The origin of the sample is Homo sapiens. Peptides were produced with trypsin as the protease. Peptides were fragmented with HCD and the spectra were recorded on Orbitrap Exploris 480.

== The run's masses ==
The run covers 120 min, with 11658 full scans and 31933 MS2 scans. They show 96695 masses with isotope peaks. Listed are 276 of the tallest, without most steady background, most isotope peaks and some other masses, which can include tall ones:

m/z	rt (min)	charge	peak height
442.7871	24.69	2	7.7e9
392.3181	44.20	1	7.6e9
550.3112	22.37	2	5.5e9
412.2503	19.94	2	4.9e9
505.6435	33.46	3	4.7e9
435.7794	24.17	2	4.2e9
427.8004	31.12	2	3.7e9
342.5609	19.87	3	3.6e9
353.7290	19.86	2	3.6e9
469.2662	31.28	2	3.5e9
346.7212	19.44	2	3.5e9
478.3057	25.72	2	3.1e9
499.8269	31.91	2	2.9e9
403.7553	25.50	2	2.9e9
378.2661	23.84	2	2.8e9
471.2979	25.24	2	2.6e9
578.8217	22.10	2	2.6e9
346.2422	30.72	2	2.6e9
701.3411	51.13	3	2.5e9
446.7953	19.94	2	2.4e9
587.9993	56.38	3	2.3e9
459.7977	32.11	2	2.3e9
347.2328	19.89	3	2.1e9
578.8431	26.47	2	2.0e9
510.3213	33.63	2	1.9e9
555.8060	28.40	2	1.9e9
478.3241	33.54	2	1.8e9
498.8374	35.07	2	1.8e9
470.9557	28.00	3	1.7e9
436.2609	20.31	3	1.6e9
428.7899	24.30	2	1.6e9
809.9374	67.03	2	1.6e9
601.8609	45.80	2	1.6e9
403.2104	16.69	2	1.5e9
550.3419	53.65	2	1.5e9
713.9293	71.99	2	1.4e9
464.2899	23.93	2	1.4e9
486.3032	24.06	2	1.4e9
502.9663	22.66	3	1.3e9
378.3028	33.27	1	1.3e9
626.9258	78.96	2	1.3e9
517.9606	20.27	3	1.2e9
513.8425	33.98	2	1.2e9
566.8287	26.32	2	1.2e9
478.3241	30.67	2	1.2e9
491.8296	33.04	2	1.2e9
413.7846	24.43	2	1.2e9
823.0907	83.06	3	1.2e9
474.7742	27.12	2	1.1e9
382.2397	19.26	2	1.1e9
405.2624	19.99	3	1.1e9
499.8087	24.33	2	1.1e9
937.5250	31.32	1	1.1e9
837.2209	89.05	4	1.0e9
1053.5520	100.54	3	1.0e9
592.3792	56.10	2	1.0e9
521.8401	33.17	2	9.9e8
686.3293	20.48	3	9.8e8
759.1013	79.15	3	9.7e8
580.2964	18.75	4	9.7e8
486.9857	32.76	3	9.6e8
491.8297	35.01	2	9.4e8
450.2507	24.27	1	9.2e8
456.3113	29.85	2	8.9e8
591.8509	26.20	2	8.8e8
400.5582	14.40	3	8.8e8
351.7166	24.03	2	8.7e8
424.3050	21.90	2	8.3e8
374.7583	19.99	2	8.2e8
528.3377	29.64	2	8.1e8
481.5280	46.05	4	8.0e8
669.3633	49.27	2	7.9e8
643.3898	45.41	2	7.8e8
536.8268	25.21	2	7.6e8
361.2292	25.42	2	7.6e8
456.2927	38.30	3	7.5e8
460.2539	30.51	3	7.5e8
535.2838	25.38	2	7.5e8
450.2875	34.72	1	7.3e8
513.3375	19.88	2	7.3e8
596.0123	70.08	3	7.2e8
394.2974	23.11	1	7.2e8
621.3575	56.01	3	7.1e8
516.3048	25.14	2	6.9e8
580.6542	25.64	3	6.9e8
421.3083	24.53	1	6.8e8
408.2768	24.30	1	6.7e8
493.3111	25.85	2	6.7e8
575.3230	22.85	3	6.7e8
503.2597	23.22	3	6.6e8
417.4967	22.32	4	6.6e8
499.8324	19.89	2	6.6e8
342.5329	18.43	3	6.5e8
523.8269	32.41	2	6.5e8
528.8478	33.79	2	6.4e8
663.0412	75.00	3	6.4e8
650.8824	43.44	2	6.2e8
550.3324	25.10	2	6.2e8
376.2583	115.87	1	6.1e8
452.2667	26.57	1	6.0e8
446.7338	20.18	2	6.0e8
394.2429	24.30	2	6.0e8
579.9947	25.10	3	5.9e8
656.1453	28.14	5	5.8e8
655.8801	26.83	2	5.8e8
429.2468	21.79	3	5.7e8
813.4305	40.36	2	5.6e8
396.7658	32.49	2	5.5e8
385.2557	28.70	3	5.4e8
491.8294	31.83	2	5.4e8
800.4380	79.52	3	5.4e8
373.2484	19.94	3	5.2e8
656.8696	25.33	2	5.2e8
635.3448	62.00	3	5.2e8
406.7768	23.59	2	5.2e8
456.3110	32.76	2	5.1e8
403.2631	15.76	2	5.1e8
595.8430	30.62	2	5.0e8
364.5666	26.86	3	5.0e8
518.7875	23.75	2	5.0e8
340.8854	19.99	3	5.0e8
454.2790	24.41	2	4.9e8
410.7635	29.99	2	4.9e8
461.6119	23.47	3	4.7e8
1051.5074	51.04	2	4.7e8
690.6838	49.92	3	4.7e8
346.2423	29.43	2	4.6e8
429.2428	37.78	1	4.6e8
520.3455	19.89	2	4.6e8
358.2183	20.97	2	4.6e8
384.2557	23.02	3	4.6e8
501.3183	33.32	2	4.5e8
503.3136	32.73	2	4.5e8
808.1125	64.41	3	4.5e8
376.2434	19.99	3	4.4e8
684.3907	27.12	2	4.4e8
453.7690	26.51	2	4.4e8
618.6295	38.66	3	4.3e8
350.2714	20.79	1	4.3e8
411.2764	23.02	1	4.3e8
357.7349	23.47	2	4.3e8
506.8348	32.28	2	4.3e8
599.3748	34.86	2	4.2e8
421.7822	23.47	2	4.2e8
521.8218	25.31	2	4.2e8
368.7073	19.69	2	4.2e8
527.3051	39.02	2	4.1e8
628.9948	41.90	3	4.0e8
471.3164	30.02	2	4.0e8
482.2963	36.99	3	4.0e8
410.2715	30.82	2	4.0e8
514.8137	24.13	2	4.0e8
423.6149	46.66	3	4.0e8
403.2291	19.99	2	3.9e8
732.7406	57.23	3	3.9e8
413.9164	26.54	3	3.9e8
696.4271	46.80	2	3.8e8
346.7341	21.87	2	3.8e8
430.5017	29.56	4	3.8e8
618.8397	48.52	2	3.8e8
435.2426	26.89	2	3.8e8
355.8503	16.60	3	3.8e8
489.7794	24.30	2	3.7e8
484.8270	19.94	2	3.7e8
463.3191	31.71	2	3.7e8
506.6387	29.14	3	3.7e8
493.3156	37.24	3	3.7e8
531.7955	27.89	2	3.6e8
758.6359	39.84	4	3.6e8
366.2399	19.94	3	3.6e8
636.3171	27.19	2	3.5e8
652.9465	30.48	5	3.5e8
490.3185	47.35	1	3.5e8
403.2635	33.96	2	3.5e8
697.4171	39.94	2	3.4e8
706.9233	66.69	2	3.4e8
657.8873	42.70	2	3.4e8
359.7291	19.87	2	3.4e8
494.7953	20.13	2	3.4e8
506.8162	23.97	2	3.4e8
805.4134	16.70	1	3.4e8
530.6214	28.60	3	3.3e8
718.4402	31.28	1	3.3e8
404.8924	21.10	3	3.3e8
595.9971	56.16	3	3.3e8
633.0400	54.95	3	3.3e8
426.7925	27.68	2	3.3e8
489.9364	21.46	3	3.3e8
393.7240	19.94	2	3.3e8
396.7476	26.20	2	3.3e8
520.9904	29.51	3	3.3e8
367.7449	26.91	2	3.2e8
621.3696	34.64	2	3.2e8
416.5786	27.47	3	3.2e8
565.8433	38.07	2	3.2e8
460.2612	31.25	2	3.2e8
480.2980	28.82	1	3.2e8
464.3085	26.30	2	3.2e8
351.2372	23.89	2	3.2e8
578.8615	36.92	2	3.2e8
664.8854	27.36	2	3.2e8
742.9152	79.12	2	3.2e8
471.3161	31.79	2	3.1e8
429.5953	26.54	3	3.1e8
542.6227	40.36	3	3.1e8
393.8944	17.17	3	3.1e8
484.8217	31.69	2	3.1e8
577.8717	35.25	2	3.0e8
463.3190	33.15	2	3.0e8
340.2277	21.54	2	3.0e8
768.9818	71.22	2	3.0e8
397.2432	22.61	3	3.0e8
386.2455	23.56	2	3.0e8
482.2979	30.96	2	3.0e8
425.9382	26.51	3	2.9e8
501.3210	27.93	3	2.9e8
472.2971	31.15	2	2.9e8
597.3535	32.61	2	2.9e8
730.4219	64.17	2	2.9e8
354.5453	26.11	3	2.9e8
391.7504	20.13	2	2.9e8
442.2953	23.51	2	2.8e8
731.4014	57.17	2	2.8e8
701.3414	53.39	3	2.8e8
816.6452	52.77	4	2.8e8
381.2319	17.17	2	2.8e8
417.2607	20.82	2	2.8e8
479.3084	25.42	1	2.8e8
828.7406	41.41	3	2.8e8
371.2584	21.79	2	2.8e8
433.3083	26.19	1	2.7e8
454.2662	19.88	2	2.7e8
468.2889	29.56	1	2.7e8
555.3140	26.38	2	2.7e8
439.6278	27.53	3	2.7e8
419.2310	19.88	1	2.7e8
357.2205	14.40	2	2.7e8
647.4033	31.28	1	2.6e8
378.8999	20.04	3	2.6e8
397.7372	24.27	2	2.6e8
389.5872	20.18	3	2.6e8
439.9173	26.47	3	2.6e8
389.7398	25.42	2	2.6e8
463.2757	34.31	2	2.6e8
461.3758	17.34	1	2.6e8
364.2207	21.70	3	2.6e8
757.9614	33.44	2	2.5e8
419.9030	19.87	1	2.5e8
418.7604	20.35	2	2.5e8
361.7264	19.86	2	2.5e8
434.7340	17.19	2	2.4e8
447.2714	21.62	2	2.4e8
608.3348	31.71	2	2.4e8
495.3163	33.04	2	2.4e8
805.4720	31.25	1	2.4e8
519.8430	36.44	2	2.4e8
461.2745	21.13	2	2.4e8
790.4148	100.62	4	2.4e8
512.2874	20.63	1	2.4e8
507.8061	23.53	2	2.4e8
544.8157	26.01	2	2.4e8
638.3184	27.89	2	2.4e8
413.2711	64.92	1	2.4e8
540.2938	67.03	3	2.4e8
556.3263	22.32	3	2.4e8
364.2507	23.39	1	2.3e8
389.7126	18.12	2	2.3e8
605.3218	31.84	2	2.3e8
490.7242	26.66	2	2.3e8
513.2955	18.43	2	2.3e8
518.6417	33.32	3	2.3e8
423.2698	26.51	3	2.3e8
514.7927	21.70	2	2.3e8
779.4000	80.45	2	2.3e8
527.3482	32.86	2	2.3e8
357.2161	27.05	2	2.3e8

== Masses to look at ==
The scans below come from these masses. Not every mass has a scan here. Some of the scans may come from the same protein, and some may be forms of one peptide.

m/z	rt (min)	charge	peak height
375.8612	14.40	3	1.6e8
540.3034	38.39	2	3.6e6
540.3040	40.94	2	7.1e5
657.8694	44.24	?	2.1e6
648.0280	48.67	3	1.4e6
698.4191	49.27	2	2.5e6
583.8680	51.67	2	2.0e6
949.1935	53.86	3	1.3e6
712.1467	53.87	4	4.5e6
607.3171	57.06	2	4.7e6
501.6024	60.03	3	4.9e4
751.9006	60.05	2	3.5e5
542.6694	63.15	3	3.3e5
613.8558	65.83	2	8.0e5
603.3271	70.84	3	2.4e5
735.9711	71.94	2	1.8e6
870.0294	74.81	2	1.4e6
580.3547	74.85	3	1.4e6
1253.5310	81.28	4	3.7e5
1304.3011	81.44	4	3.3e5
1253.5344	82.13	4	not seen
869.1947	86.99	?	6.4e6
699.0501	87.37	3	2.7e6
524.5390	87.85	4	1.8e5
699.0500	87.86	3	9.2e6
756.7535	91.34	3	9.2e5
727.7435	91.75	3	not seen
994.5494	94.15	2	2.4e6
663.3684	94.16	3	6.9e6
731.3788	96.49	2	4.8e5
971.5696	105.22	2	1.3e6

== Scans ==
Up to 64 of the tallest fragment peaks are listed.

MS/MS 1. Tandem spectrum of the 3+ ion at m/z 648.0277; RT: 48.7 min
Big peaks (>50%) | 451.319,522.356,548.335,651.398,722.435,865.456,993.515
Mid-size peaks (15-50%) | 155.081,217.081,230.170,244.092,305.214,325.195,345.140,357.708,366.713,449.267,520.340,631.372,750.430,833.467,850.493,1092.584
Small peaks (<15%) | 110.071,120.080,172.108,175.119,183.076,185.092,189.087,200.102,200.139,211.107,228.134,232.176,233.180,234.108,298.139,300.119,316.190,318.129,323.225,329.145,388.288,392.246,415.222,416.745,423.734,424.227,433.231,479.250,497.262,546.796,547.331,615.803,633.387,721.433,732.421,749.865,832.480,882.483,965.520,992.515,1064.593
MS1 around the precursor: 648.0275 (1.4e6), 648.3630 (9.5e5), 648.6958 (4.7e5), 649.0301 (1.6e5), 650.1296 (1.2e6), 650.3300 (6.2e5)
Peptide call: (tmtpro)-SGVTTDQVQAEAK(tmtpro)
Est. probability: 0.99
Source protein: Immunoglobulin mu heavy chain (P0DOX6) (or a close relative)
Matched peaks: 451.319 y1, 522.356 y2, 651.398 y3, 722.435 y4, 850.493 y5, 392.246 b1, 449.267 b2, 548.335 b3, 750.430 b5, 865.456 b6, 993.515 b7, 1092.584 b8, 633.387 y3-H2O, 832.480 y5-H2O, 833.467 y5-NH3, 416.745 y5-H2O(2+), 631.372 b4-H2O, 732.421 b5-H2O, 520.340 a3, 965.520 a7, 1064.593 a8, 172.108 QA-CO internal, 189.087 TD-CO internal, 200.102 QA internal, 200.139 QV-CO internal, 217.081 TD internal, 228.134 QV internal, 244.092 DQ internal, 300.119 TTD-H2O internal, 318.129 TTD internal, 329.145 QAE internal, 345.140 TDQ internal, 305.214 intact tag

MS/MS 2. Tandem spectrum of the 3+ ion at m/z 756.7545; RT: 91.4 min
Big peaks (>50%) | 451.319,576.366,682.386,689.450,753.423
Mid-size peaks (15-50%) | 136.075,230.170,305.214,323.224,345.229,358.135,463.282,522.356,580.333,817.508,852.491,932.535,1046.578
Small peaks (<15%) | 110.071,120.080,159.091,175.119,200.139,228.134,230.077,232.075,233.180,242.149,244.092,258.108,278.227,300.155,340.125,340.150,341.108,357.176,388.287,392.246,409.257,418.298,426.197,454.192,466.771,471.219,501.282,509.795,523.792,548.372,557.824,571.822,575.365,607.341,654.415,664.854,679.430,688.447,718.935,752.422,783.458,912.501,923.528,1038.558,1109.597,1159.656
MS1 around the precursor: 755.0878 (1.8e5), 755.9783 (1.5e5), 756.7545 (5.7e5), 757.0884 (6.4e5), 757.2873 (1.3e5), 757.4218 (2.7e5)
Peptide call: (tmtpro)-SALLQDNIADAVAC(cam)AK(tmtpro)
Est. probability: 0.99
Source protein: Lysozyme C (LYZ, P61626)
Matched peaks: 451.319 y1, 522.356 y2, 682.386 y3, 753.423 y4, 852.491 y5, 923.528 y6, 1038.558 y7, 1109.597 y8, 392.246 b1, 463.282 b2, 576.366 b3, 689.450 b4, 817.508 b5, 932.535 b6, 1046.578 b7, 1159.656 b8, 548.372 a3, 200.139 NI-CO internal, 228.134 NI internal, 230.077 DN internal, 232.075 AC(cam) internal, 242.149 LQ internal, 244.092 QD internal, 258.108 ADA internal, 300.155 IAD internal, 357.176 LQD internal, 358.135 QDN internal, 471.219 LQDN internal, 305.214 intact tag

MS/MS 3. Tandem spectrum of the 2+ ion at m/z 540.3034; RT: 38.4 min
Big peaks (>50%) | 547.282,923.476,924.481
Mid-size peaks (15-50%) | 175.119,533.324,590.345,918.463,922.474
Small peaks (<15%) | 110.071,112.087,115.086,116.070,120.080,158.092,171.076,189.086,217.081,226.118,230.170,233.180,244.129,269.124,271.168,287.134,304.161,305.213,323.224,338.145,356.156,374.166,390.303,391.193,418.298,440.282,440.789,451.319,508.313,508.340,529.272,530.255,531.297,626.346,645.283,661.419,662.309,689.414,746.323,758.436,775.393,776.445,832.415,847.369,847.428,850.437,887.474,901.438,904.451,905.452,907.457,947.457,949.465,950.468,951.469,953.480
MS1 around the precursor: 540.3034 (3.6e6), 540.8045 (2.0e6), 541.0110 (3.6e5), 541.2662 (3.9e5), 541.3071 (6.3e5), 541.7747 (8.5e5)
Peptide call: (tmtpro)-LN(deam)GVSER
Est. probability: 0.99
Source protein: Secreted frizzled-related protein 2 (SFRP2, Q96HF1)
Matched peaks: 175.119 y1, 304.161 y2, 391.193 y3, 547.282 y5, 662.309 y6, 418.298 b1, 533.324 b2, 590.345 b3, 689.414 b4, 776.445 b5, 158.092 y1-NH3, 287.134 y2-NH3, 374.166 y3-NH3, 529.272 y5-H2O, 530.255 y5-NH3, 645.283 y6-NH3, 758.436 b5-H2O, 887.474 b6-H2O, 390.303 a1, 661.419 a4, 531.297 precursor-H2O(2+), 189.086 SE-CO internal, 217.081 SE internal, 226.118 GVS-H2O internal, 244.129 GVS internal, 112.087 immonium R-NH3, 305.213 intact tag

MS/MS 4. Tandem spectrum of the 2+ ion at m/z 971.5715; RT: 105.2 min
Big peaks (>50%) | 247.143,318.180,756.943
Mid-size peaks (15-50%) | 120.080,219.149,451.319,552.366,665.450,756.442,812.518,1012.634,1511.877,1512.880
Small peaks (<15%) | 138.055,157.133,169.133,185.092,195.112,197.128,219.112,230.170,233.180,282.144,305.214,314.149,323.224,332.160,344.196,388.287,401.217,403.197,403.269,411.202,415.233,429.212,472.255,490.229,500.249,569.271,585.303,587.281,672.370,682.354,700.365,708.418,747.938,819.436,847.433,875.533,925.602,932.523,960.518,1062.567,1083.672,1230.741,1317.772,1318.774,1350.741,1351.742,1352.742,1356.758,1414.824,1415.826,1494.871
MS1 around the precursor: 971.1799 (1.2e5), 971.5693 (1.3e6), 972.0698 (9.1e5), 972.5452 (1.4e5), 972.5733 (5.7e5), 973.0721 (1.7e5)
Peptide call: VFAIPPSFASIFLTK(tmtpro)
Est. probability: 0.99
Source protein: Immunoglobulin mu heavy chain (P0DOX6) (or a close relative)
Matched peaks: 451.319 y1, 552.366 y2, 665.450 y3, 812.518 y4, 925.602 y5, 1012.634 y6, 1083.672 y7, 1230.741 y8, 1317.772 y9, 1414.824 y10, 1511.877 y11, 756.442 y11(2+), 247.143 b2, 318.180 b3, 219.149 a2, 185.092 PS internal, 195.112 PP internal, 219.112 FA internal, 282.144 PPS internal, 314.149 PSF-H2O internal, 332.160 PSF internal, 403.197 PSFA internal, 429.212 PPSF internal, 490.229 PSFAS internal, 500.249 PPSFA internal, 587.281 PPSFAS internal, 120.080 immonium F, 305.214 intact tag, 1318.774 y9 isotope, 1415.826 y10 isotope

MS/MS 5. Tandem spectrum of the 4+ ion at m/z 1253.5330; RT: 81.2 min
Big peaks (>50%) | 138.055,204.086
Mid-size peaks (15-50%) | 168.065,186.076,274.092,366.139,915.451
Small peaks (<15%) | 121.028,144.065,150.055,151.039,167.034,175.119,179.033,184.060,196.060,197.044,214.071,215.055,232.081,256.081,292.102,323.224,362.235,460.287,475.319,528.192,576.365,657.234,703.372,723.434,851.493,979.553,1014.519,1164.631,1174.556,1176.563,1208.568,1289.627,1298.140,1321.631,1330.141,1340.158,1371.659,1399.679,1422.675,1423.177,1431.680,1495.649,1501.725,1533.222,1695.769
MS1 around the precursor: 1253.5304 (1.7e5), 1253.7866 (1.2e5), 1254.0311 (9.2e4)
Peptide call: (tmtpro)-GLTFQQNASSM(ox)C(cam)VPDQDTAIR with an N-glycan of about 2352 Da, composition not settled
Est. probability: 0.90
Source protein: Immunoglobulin mu heavy chain (P0DOX6) (or a close relative)
Matched peaks: 175.119 y1, 460.287 y4, 703.372 y6, 915.451 y8, 1014.519 y9, 1174.556 y10, 1495.649 y13, 362.235 b1, 475.319 b2, 576.365 b3, 723.434 b4, 851.493 b5, 979.553 b6, 1164.631 b8, 138.055 HexNAc fragment oxonium, 144.065 HexNAc fragment oxonium, 168.065 HexNAc-2H2O oxonium, 186.076 HexNAc-H2O oxonium, 204.086 HexNAc oxonium, 274.092 NeuAc-H2O oxonium, 292.102 NeuAc oxonium, 366.139 HexHexNAc oxonium, 528.192 Hex2HexNAc oxonium, 657.234 HexHexNAcNeuAc oxonium, 1330.141 Y0(2+), 1431.680 Y1(2+), 1533.222 Y2(2+)

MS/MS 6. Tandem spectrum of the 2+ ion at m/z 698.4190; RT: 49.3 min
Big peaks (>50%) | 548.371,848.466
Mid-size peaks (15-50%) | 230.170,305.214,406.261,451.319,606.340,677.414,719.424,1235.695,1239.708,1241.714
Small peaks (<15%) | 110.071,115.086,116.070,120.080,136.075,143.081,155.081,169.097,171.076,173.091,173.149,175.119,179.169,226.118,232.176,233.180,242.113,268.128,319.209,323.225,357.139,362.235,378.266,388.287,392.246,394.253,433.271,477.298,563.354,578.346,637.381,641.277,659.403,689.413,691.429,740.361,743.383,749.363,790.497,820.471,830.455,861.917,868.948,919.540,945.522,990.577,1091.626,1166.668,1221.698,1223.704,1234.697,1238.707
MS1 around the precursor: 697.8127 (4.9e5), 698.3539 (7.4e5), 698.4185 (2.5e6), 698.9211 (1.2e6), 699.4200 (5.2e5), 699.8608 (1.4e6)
Peptide call: (tmtpro)-TAEIEPK(tmtpro)
Est. probability: 0.99
Source protein: Basal cell adhesion molecule (BCAM, P50895)
Matched peaks: 451.319 y1, 548.371 y2, 677.414 y3, 790.497 y4, 919.540 y5, 990.577 y6, 406.261 b1, 477.298 b2, 606.340 b3, 719.424 b4, 848.466 b5, 945.522 b6, 659.403 y3-H2O, 830.455 b5-H2O, 378.266 a1, 578.346 a3, 691.429 a4, 820.471 a5, 689.413 precursor-H2O(2+), 305.214 intact tag

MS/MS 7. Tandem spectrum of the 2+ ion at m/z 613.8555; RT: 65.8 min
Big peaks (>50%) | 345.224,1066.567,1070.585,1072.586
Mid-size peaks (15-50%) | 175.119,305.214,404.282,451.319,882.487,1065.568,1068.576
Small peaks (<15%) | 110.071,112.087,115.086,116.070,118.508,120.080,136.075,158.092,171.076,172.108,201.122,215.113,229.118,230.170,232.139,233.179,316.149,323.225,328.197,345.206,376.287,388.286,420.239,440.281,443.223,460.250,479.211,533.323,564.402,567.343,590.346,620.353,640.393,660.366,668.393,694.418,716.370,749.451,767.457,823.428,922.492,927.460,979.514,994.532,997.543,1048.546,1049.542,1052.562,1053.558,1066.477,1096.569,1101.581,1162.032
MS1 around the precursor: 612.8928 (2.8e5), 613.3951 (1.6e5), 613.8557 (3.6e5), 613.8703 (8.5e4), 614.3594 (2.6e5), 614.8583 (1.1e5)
Peptide call: (tmtpro)-VYTVDLGR
Est. probability: 0.99
Source protein: Polymeric immunoglobulin receptor (PIGR, P01833)
Matched peaks: 175.119 y1, 232.139 y2, 345.224 y3, 460.250 y4, 660.366 y6, 823.428 y7, 404.282 b1, 567.343 b2, 668.393 b3, 767.457 b4, 882.487 b5, 158.092 y1-NH3, 215.113 y2-NH3, 328.197 y3-NH3, 443.223 y4-NH3, 749.451 b4-H2O, 376.287 a1, 640.393 a3, 201.122 TV internal, 229.118 DL internal, 316.149 TVD internal, 479.211 YTVD internal, 112.087 immonium R-NH3, 136.075 immonium Y, 305.214 intact tag

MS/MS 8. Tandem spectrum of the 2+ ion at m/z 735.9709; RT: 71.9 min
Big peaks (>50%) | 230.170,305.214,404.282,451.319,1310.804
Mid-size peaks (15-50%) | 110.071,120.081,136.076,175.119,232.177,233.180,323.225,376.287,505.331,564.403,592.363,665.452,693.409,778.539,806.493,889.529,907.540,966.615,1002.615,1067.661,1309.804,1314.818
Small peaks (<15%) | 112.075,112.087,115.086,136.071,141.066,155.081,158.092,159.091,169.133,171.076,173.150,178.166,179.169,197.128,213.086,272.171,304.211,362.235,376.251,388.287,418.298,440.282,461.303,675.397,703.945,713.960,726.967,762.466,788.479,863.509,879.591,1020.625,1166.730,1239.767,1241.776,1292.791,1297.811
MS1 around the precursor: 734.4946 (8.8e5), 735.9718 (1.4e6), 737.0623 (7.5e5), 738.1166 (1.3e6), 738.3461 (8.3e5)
Peptide call: (tmtpro)-VTSTLTIK(tmtpro)
Est. probability: 0.99
Source protein: Immunoglobulin mu heavy chain (P0DOX6) (or a close relative)
Matched peaks: 451.319 y1, 564.403 y2, 665.452 y3, 778.539 y4, 966.615 y6, 1067.661 y7, 404.282 b1, 505.331 b2, 592.363 b3, 693.409 b4, 806.493 b5, 907.540 b6, 1020.625 b7, 675.397 b4-H2O, 788.479 b5-H2O, 889.529 b6-H2O, 1002.615 b7-H2O, 376.287 a1, 726.967 precursor-H2O(2+), 305.214 intact tag

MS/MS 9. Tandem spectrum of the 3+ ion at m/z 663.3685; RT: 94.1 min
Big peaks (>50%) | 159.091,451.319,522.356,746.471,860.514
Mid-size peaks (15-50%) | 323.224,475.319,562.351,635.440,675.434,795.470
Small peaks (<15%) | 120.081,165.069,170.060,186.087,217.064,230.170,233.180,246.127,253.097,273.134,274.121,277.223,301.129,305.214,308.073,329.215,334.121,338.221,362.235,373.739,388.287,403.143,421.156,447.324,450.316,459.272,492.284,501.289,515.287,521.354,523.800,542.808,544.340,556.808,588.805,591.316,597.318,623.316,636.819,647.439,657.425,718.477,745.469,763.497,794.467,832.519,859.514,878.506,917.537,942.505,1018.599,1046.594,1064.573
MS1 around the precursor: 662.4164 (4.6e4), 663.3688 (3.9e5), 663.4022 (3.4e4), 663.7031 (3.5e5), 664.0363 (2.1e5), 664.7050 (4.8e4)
Peptide call: (tmtpro)-GISLANWM(ox)C(cam)LAK(tmtpro)
Est. probability: 0.99
Source protein: Lysozyme C (LYZ, P61626)
Matched peaks: 451.319 y1, 522.356 y2, 635.440 y3, 795.470 y4, 942.505 y5, 362.235 b1, 475.319 b2, 562.351 b3, 675.434 b4, 746.471 b5, 860.514 b6, 1046.594 b7, 878.506 y5-CH4SO, 544.340 b3-H2O, 657.425 b4-H2O, 447.324 a2, 647.439 a4, 718.477 a5, 832.519 a6, 1018.599 a7, 186.087 AN internal, 246.127 C(cam)L-CO internal, 273.134 NW-CO internal, 274.121 C(cam)L internal, 301.129 NW internal, 308.073 M(ox)C(cam) internal, 334.121 WM(ox) internal, 421.156 M(ox)C(cam)L internal, 159.091 immonium W, 305.214 intact tag

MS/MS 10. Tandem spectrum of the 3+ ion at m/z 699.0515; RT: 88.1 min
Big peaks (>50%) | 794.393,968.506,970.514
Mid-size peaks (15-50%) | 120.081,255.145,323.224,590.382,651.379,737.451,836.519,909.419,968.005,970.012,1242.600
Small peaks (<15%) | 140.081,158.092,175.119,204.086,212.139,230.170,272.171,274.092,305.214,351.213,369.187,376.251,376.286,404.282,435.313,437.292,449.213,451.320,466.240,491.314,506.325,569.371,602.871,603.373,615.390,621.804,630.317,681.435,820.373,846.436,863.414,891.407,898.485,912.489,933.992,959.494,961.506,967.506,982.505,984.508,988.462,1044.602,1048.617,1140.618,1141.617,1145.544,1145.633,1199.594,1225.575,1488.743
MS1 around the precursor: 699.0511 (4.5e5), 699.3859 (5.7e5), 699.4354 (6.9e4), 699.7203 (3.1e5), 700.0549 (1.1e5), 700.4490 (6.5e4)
Peptide call: (tmtpro)-VSVFVPPRDGFFGNPR
Est. probability: 0.99
Source protein: Immunoglobulin mu heavy chain (P0DOX6) (or a close relative)
Matched peaks: 175.119 y1, 272.171 y2, 369.187 y6(2+), 794.393 y7, 909.419 y8, 630.317 y11(2+), 846.436 y15(2+), 404.282 b1, 491.314 b2, 590.382 b3, 737.451 b4, 836.519 b5, 651.379 b9(2+), 912.489 b14(2+), 158.092 y1-NH3, 255.145 y2-NH3, 891.407 y8-H2O, 1145.544 y10-NH3, 1242.600 y11-NH3, 621.804 y11-NH3(2+), 1488.743 y13-NH3, 376.286 a1, 351.213 PPR internal, 466.240 PPRD internal, 120.081 immonium F, 305.214 intact tag

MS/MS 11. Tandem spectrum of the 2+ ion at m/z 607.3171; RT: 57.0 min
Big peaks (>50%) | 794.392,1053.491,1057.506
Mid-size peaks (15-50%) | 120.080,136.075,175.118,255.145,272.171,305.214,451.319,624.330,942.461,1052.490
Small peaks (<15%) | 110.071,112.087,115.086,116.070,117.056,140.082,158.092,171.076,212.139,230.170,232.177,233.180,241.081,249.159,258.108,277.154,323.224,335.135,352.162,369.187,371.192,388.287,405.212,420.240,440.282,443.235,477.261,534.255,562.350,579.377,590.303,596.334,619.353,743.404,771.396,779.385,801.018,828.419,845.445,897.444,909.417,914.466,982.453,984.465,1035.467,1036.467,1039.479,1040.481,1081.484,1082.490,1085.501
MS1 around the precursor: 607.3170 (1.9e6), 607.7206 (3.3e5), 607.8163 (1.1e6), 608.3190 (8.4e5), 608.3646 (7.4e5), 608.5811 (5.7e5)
Compared with scan 10, this peptide measures about 881.51 Da lighter. Shared peaks include scan 10's y1, y2, y6(2+) and y7.
Peptide call: (tmtpro)-DGFFGNPR
Est. probability: 0.99
Source protein: Immunoglobulin mu heavy chain (P0DOX6) (or a close relative)
Matched peaks: 175.118 y1, 272.171 y2, 443.235 y4, 590.303 y5, 369.187 y6(2+), 794.392 y7, 420.240 b1, 477.261 b2, 624.330 b3, 771.396 b4, 828.419 b5, 942.461 b6, 158.092 y1-NH3, 255.145 y2-NH3, 596.334 a3, 743.404 a4, 914.466 a6, 352.162 GFF internal, 112.087 immonium R-NH3, 120.080 immonium F, 305.214 intact tag

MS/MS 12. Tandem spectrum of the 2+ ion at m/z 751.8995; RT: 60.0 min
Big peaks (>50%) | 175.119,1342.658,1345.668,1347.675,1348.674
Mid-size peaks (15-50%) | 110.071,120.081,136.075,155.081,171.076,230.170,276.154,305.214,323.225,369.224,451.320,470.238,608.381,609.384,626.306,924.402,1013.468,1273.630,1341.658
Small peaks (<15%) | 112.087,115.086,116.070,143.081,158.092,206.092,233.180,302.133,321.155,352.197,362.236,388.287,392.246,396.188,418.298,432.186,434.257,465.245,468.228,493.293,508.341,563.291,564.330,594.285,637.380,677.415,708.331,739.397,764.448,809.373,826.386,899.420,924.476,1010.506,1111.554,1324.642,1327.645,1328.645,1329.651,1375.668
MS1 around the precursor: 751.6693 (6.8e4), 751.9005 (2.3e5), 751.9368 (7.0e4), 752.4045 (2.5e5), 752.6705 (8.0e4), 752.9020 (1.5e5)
Peptide call: (tmtpro)-STAISC(cam)IGAYR
Est. probability: 0.99
Source protein: Thrombospondin type-1 domain-containing protein 4 (THSD4, Q6ZMP0)
Matched peaks: 175.119 y1, 826.386 y7, 470.238 y8(2+), 1010.506 y9, 1111.554 y10, 392.246 b1, 493.293 b2, 564.330 b3, 677.415 b4, 764.448 b5, 924.476 b6, 158.092 y1-NH3, 321.155 y2-NH3, 112.087 immonium R-NH3, 136.075 immonium Y, 305.214 intact tag

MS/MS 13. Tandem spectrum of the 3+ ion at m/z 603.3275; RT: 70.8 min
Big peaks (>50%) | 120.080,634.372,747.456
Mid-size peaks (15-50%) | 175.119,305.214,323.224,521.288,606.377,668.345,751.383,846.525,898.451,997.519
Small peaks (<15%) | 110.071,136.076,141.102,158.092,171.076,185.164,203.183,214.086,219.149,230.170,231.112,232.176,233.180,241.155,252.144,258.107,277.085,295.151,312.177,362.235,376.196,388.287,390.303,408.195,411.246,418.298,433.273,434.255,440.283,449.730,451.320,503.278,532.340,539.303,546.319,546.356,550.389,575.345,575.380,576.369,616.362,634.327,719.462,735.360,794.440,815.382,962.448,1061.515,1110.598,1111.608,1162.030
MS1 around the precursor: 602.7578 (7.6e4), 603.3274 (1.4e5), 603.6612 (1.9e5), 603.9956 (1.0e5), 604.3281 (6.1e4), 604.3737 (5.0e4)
Peptide call: (tmtpro)-ESLIVFM(ox)EQVHR
Est. probability: 0.99
Source protein: Inactive carboxypeptidase-like protein X2 (CPXM2, Q8N436)
Matched peaks: 175.119 y1, 312.177 y2, 411.246 y3, 539.303 y4, 668.345 y5, 815.382 y6, 408.195 y6(2+), 962.448 y7, 1061.515 y8, 434.255 b1, 521.288 b2, 634.372 b3, 747.456 b4, 846.525 b5, 158.092 y1-NH3, 295.151 y2-NH3, 751.383 y6-CH4SO, 376.196 y6-CH4SO(2+), 898.451 y7-CH4SO, 997.519 y8-CH4SO, 1110.598 y9-CH4SO, 503.278 b2-H2O, 616.362 b3-H2O, 606.377 a3, 719.462 a4, 258.107 EQ internal, 277.085 M(ox)E internal, 110.071 immonium H, 120.080 immonium F, 305.214 intact tag, 1111.608 y9-CH4SO isotope

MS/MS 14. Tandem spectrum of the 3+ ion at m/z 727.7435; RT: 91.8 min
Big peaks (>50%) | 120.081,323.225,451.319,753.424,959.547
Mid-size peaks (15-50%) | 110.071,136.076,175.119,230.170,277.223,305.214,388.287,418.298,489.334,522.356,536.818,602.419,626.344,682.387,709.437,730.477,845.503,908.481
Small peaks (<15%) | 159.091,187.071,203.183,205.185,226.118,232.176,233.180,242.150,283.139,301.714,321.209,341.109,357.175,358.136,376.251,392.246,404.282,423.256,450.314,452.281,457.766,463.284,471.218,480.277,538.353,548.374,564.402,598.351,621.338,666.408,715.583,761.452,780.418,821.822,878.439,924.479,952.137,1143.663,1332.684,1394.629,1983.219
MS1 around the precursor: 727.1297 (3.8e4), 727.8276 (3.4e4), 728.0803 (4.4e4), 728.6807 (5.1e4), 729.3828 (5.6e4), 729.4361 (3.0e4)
Compared with scan 2, the neutral mass is about 87.03 Da lighter. Shared peaks include that scan's y1, y2, y3 and y4. Shifted by that mass: scan 2's b2 to 376.251 (b1 here), b3 to 489.334 (b2 here), b4 to 602.419 (b3 here), b5 to 730.477 (b4 here), b6 to 845.503 (b5 here).
Peptide call: (tmtpro)-ALLQDNIADAVAC(cam)AK(tmtpro)
Est. probability: 0.99
Source protein: Lysozyme C (LYZ, P61626)
Matched peaks: 451.319 y1, 522.356 y2, 682.387 y3, 753.424 y4, 376.251 b1, 489.334 b2, 602.419 b3, 730.477 b4, 845.503 b5, 959.547 b6, 1143.663 b8, 242.150 AVA internal, 357.175 LQD internal, 358.136 QDN internal, 471.218 LQDN internal, 305.214 intact tag

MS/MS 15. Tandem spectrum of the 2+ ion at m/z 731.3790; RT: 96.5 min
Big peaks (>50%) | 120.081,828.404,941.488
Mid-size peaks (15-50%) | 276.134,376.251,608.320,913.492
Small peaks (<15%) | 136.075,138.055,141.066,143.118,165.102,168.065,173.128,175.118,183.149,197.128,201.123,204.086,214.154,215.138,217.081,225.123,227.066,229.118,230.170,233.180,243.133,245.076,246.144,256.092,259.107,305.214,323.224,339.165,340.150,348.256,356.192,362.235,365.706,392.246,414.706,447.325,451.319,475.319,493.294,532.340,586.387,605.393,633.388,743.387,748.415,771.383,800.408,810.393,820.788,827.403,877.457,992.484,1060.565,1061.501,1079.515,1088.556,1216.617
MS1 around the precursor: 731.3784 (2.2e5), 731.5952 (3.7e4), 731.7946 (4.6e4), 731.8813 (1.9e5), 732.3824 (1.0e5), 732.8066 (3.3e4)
Peptide call: (tmtpro)-STDYGIFQIN
Est. probability: 0.99
Source protein: Lysozyme C (LYZ, P61626)
Matched peaks: 246.144 y2, 392.246 b1, 493.294 b2, 608.320 b3, 771.383 b4, 828.404 b5, 941.488 b6, 1088.556 b7, 1216.617 b8, 229.118 y2-NH3, 356.192 y3-H2O, 810.393 b5-H2O, 743.387 a4, 800.408 a5, 913.492 a6, 1060.565 a7, 217.081 TD internal, 276.134 FQ internal, 120.081 immonium F, 136.075 immonium Y, 305.214 intact tag

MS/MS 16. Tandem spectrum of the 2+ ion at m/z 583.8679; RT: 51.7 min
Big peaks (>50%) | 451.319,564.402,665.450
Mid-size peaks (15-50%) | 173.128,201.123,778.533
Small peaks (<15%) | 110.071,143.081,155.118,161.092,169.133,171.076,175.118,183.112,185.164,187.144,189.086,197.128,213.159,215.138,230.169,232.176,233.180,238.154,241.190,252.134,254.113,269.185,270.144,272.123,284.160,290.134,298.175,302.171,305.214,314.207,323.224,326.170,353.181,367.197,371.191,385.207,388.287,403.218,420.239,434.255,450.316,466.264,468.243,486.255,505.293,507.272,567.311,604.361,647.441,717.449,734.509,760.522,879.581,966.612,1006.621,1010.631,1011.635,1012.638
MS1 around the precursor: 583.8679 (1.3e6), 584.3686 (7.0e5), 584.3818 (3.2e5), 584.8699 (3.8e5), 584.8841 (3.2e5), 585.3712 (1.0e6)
Relative to scan 8, this peptide measures about 304.21 Da lighter. Shared peaks include that scan's y1, y2, y3, y4 and y6. Moved by the same mass: scan 8's b2 to 201.123.
Peptide call: VTSTLTIK(tmtpro)
Est. probability: 0.99
Source protein: Immunoglobulin mu heavy chain (P0DOX6) (or a close relative)
Matched peaks: 451.319 y1, 564.402 y2, 665.450 y3, 778.533 y4, 879.581 y5, 966.612 y6, 201.123 b2, 647.441 y3-H2O, 760.522 y4-H2O, 183.112 b2-H2O, 270.144 b3-H2O, 371.191 b4-H2O, 173.128 a2, 161.092 TS-CO internal, 171.076 TS-H2O internal, 187.144 TL-CO internal, 189.086 TS internal, 197.128 TL-H2O internal, 215.138 TL internal, 272.123 TST-H2O internal, 284.160 STL-H2O internal, 290.134 TST internal, 302.171 STL internal, 403.218 TSTL internal, 305.214 intact tag

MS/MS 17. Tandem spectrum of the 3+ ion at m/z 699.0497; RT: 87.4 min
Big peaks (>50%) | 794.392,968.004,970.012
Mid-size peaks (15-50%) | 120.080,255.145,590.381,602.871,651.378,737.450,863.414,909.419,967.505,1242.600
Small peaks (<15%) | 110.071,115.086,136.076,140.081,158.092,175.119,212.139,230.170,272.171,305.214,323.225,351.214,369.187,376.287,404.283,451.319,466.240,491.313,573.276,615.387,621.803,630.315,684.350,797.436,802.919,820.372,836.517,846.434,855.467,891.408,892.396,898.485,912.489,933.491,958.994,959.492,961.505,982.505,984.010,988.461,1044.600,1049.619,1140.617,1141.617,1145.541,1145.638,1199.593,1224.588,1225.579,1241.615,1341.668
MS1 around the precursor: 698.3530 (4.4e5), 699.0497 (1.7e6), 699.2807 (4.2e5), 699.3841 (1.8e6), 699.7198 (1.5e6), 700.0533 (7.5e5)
Same precursor as scan 10. The peaks in common include that scan's b14(2+), y1, y2, y6(2+), y7, y8, y11(2+) and y15(2+).
Peptide call: (tmtpro)-VSVFVPPRDGFFGNPR
Est. probability: 0.99
Source protein: Immunoglobulin mu heavy chain (P0DOX6) (or a close relative)
Matched peaks: 175.119 y1, 272.171 y2, 369.187 y6(2+), 794.392 y7, 909.419 y8, 630.315 y11(2+), 802.919 y14(2+), 846.434 y15(2+), 404.283 b1, 491.313 b2, 590.381 b3, 737.450 b4, 836.517 b5, 651.378 b9(2+), 855.467 b13(2+), 912.489 b14(2+), 158.092 y1-NH3, 255.145 y2-NH3, 573.276 y5-NH3, 891.408 y8-H2O, 892.396 y8-NH3, 1145.541 y10-NH3, 1241.615 y11-H2O, 1242.600 y11-NH3, 621.803 y11-NH3(2+), 1341.668 y12-NH3, 376.287 a1, 351.214 PPR internal, 466.240 PPRD internal, 120.080 immonium F, 305.214 intact tag

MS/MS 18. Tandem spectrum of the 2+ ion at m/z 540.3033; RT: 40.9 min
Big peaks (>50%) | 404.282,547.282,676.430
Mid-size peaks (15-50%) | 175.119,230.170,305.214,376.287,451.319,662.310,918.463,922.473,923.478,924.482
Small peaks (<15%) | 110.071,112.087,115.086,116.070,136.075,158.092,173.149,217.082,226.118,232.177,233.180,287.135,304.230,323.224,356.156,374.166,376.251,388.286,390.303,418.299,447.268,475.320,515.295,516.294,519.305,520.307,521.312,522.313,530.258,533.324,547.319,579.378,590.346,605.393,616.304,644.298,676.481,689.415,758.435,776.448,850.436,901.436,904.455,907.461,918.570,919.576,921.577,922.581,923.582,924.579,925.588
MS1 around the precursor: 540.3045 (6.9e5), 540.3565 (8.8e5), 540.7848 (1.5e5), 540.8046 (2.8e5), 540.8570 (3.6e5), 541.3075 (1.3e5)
The same precursor as scan 3, but 3 min later. Recurring here: scan 3's b1, b2, b3, b4, b5, y1, y5 and y6.
Peptide call: (tmtpro)-LN(deam)GVSER
Est. probability: 0.99
Source protein: Secreted frizzled-related protein 2 (SFRP2, Q96HF1)
Matched peaks: 175.119 y1, 547.282 y5, 662.310 y6, 418.299 b1, 533.324 b2, 590.346 b3, 689.415 b4, 776.448 b5, 158.092 y1-NH3, 287.135 y2-NH3, 374.166 y3-NH3, 530.258 y5-NH3, 644.298 y6-H2O, 516.294 b2-NH3, 758.435 b5-H2O, 390.303 a1, 112.087 immonium R-NH3, 305.214 intact tag

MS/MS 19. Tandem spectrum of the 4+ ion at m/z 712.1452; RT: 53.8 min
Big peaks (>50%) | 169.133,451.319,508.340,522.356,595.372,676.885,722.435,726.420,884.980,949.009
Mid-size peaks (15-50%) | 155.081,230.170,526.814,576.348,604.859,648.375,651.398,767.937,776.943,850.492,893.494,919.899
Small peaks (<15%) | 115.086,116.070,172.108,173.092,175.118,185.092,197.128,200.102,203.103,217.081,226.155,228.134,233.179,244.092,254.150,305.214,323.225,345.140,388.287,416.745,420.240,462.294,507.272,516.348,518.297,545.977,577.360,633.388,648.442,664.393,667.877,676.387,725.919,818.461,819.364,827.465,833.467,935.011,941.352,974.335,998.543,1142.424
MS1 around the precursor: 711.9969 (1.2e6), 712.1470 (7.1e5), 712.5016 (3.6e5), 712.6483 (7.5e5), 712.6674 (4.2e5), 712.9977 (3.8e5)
Relative to scan 1, this peptide measures about 903.49 Da heavier. The peaks in common include that scan's y1, y2, y3, y4 and y5.
Peptide call: (tmtpro)-EGK(tmtpro)Q(deam)VGSGVTTDQVQAEAK(tmtpro)
Est. probability: 0.98
Source protein: Immunoglobulin mu heavy chain (P0DOX6) (or a close relative)
Matched peaks: 451.319 y1, 522.356 y2, 651.398 y3, 722.435 y4, 850.492 y5, 462.294 b3(2+), 526.814 b4(2+), 576.348 b5(2+), 604.859 b6(2+), 648.375 b7(2+), 676.885 b8(2+), 726.420 b9(2+), 776.943 b10(2+), 827.465 b11(2+), 884.980 b12(2+), 949.009 b13(2+), 998.543 b14(2+), 633.388 y3-H2O, 833.467 y5-NH3, 416.745 y5-H2O(2+), 518.297 b4-NH3(2+), 667.877 b8-H2O(2+), 767.937 b10-H2O(2+), 818.461 b11-H2O(2+), 172.108 QA-CO internal, 185.092 TT-H2O internal, 200.102 QA internal, 203.103 TT internal, 217.081 TD internal, 228.134 QV internal, 244.092 DQ internal, 345.140 TDQ internal, 305.214 intact tag

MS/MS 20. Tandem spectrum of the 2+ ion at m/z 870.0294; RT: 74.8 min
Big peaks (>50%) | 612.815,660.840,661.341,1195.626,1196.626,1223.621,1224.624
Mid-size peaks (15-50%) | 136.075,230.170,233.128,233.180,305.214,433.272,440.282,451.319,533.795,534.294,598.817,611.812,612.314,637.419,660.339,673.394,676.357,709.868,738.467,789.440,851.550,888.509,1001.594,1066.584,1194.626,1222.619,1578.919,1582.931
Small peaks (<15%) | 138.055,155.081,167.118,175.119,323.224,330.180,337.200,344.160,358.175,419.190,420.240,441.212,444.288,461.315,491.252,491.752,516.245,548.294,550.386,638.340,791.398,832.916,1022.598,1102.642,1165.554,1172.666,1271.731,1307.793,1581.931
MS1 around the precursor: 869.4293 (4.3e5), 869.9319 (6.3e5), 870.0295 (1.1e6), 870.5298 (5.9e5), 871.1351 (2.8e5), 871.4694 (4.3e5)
Peptide call: (tmtpro)-QGGELVITSVK(tmtpro)
Est. probability: 0.99
Source protein: Secreted frizzled-related protein 2 (SFRP2, Q96HF1)
Matched peaks: 451.319 y1, 550.386 y2, 637.419 y3, 738.467 y4, 851.550 y5, 433.272 b1, 676.357 b4, 789.440 b5, 888.509 b6, 1001.594 b7, 1102.642 b8, 305.214 intact tag

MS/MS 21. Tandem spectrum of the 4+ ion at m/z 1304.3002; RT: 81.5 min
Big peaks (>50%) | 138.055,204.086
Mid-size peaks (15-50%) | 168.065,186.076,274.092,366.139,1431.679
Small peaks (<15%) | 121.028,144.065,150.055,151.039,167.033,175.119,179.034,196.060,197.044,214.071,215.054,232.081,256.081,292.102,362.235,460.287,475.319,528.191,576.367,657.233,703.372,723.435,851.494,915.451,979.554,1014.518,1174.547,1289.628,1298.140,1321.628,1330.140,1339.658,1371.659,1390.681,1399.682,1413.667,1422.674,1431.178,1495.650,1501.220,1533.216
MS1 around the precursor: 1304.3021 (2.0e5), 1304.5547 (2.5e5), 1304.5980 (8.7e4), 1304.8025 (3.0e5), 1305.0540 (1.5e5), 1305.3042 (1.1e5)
Peptide call: (tmtpro)-GLTFQQNASSM(ox)C(cam)VPDQDTAIR plus an N-glycan near 2555 Da; its composition is open
Est. probability: 0.90
Source protein: Immunoglobulin mu heavy chain (P0DOX6) (or a close relative)
Matched peaks: 175.119 y1, 460.287 y4, 703.372 y6, 915.451 y8, 1014.518 y9, 1174.547 y10, 1495.650 y13, 362.235 b1, 475.319 b2, 576.367 b3, 723.435 b4, 851.494 b5, 979.554 b6, 138.055 HexNAc fragment oxonium, 144.065 HexNAc fragment oxonium, 168.065 HexNAc-2H2O oxonium, 186.076 HexNAc-H2O oxonium, 204.086 HexNAc oxonium, 274.092 NeuAc-H2O oxonium, 292.102 NeuAc oxonium, 366.139 HexHexNAc oxonium, 528.191 Hex2HexNAc oxonium, 657.233 HexHexNAcNeuAc oxonium, 1330.140 Y0(2+), 1431.679 Y1(2+), 1533.216 Y2(2+)

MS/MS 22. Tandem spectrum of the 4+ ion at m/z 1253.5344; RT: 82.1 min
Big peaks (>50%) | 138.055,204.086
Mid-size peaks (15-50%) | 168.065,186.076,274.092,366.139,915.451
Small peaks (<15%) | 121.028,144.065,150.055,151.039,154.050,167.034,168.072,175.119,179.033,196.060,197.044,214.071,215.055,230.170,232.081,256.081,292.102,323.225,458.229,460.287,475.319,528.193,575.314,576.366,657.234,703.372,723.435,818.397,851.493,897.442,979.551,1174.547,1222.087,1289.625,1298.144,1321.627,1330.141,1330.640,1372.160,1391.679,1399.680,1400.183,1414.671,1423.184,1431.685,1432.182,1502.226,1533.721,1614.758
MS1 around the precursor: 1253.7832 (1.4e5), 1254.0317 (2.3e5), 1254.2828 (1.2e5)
Peptide call: (tmtpro)-GLTFQQNASSM(ox)C(cam)VPDQDTAIR plus an N-glycan near 2352 Da; its composition is open
Est. probability: 0.90
Source protein: Immunoglobulin mu heavy chain (P0DOX6) (or a close relative)
Matched peaks: 175.119 y1, 460.287 y4, 575.314 y5, 703.372 y6, 818.397 y7, 915.451 y8, 458.229 y8(2+), 1174.547 y10, 475.319 b2, 576.366 b3, 723.435 b4, 851.493 b5, 979.551 b6, 897.442 y8-H2O, 138.055 HexNAc fragment oxonium, 144.065 HexNAc fragment oxonium, 168.065 HexNAc-2H2O oxonium, 186.076 HexNAc-H2O oxonium, 204.086 HexNAc oxonium, 274.092 NeuAc-H2O oxonium, 292.102 NeuAc oxonium, 366.139 HexHexNAc oxonium, 528.193 Hex2HexNAc oxonium, 657.234 HexHexNAcNeuAc oxonium, 1330.141 Y0(2+), 1431.685 Y1(2+), 1330.640 Y0(2+) isotope, 1432.182 Y1(2+) isotope

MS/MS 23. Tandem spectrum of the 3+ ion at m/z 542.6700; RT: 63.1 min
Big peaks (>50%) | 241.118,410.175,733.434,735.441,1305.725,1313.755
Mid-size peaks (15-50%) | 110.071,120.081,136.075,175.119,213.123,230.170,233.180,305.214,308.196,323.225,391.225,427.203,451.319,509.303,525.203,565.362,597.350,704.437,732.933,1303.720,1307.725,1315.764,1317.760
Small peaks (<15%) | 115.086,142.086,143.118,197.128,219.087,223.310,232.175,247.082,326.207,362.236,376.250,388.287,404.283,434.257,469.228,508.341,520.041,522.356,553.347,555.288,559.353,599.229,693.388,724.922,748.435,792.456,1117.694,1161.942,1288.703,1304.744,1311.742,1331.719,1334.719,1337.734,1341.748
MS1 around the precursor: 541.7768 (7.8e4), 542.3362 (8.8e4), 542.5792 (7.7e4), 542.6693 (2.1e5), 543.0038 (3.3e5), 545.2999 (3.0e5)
Peptide call: (tmtpro)-GFPSVLRGGK(tmtpro)
Est. probability: 0.90
Source protein: Immunoglobulin mu heavy chain (P0DOX6) (or a close relative)
Matched peaks: 451.319 y1, 508.341 y2, 565.362 y3, 1117.694 y8, 559.353 y8(2+), 362.236 b1, 509.303 b2, 693.388 b4, 792.456 b5, 704.437 y4-NH3, 120.081 immonium F, 305.214 intact tag

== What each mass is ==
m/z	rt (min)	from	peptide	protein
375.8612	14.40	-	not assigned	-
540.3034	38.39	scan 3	(tmtpro)-LN(deam)GVSER	SFRP2
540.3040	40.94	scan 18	(tmtpro)-LN(deam)GVSER	SFRP2
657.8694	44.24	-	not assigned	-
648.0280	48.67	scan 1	(tmtpro)-SGVTTDQVQAEAK(tmtpro)	Immunoglobulin mu heavy chain (P0DOX6) (or a close relative)
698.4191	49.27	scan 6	(tmtpro)-TAEIEPK(tmtpro)	BCAM
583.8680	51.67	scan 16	VTSTLTIK(tmtpro)	Immunoglobulin mu heavy chain (P0DOX6) (or a close relative)
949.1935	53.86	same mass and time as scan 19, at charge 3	(tmtpro)-EGK(tmtpro)Q(deam)VGSGVTTDQVQAEAK(tmtpro)	Immunoglobulin mu heavy chain (P0DOX6) (or a close relative)
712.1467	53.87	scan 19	(tmtpro)-EGK(tmtpro)Q(deam)VGSGVTTDQVQAEAK(tmtpro)	Immunoglobulin mu heavy chain (P0DOX6) (or a close relative)
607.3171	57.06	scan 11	(tmtpro)-DGFFGNPR	Immunoglobulin mu heavy chain (P0DOX6) (or a close relative)
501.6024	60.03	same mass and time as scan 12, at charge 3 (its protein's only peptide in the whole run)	(tmtpro)-STAISC(cam)IGAYR	THSD4 (rests on one peptide)
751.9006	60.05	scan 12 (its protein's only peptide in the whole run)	(tmtpro)-STAISC(cam)IGAYR	THSD4 (rests on one peptide)
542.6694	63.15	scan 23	(tmtpro)-GFPSVLRGGK(tmtpro)	Immunoglobulin mu heavy chain (P0DOX6) (or a close relative)
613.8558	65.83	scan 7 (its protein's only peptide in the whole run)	(tmtpro)-VYTVDLGR	PIGR (rests on one peptide)
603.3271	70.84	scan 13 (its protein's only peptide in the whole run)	(tmtpro)-ESLIVFM(ox)EQVHR	CPXM2 (rests on one peptide)
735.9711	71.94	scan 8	(tmtpro)-VTSTLTIK(tmtpro)	Immunoglobulin mu heavy chain (P0DOX6) (or a close relative)
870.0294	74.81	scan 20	(tmtpro)-QGGELVITSVK(tmtpro)	SFRP2
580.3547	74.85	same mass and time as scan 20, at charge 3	(tmtpro)-QGGELVITSVK(tmtpro)	SFRP2
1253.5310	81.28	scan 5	(tmtpro)-GLTFQQNASSM(ox)C(cam)VPDQDTAIR plus an N-glycan near 2352 Da; its composition is open	Immunoglobulin mu heavy chain (P0DOX6) (or a close relative)
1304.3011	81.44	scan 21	(tmtpro)-GLTFQQNASSM(ox)C(cam)VPDQDTAIR carrying about 2555 Da of N-glycan of unsettled composition	Immunoglobulin mu heavy chain (P0DOX6) (or a close relative)
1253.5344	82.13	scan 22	(tmtpro)-GLTFQQNASSM(ox)C(cam)VPDQDTAIR plus an N-glycan near 2352 Da; its composition is open	Immunoglobulin mu heavy chain (P0DOX6) (or a close relative)
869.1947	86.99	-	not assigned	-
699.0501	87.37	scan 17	(tmtpro)-VSVFVPPRDGFFGNPR	Immunoglobulin mu heavy chain (P0DOX6) (or a close relative)
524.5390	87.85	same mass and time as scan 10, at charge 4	(tmtpro)-VSVFVPPRDGFFGNPR	Immunoglobulin mu heavy chain (P0DOX6) (or a close relative)
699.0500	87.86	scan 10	(tmtpro)-VSVFVPPRDGFFGNPR	Immunoglobulin mu heavy chain (P0DOX6) (or a close relative)
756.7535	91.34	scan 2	(tmtpro)-SALLQDNIADAVAC(cam)AK(tmtpro)	LYZ
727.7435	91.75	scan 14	(tmtpro)-ALLQDNIADAVAC(cam)AK(tmtpro)	LYZ
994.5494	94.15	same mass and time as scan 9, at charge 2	(tmtpro)-GISLANWM(ox)C(cam)LAK(tmtpro)	LYZ
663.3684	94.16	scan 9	(tmtpro)-GISLANWM(ox)C(cam)LAK(tmtpro)	LYZ
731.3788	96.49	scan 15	(tmtpro)-STDYGIFQIN	LYZ
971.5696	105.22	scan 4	VFAIPPSFASIFLTK(tmtpro)	Immunoglobulin mu heavy chain (P0DOX6) (or a close relative)

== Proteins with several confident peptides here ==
- Scans 1, 4, 5, 8, 10, 11, 16, 17, 19, 21, 22 and 23: 8 peptides of Immunoglobulin mu heavy chain (P0DOX6). These scans cover residues 180-189, 238-253, 274-292, 301-308 and 326-361 of its 576 residues. Each could also come from a close relative.
- Scans 2, 9, 14 and 15: 4 peptides of Lysozyme C (LYZ, P61626). These scans cover residues 40-51, 69-78 and 100-115 of its 148 residues.
- Scans 3, 18 and 20: 2 peptides of Secreted frizzled-related protein 2 (SFRP2, Q96HF1). These scans cover residues 224-230 and 264-274 of its 295 residues.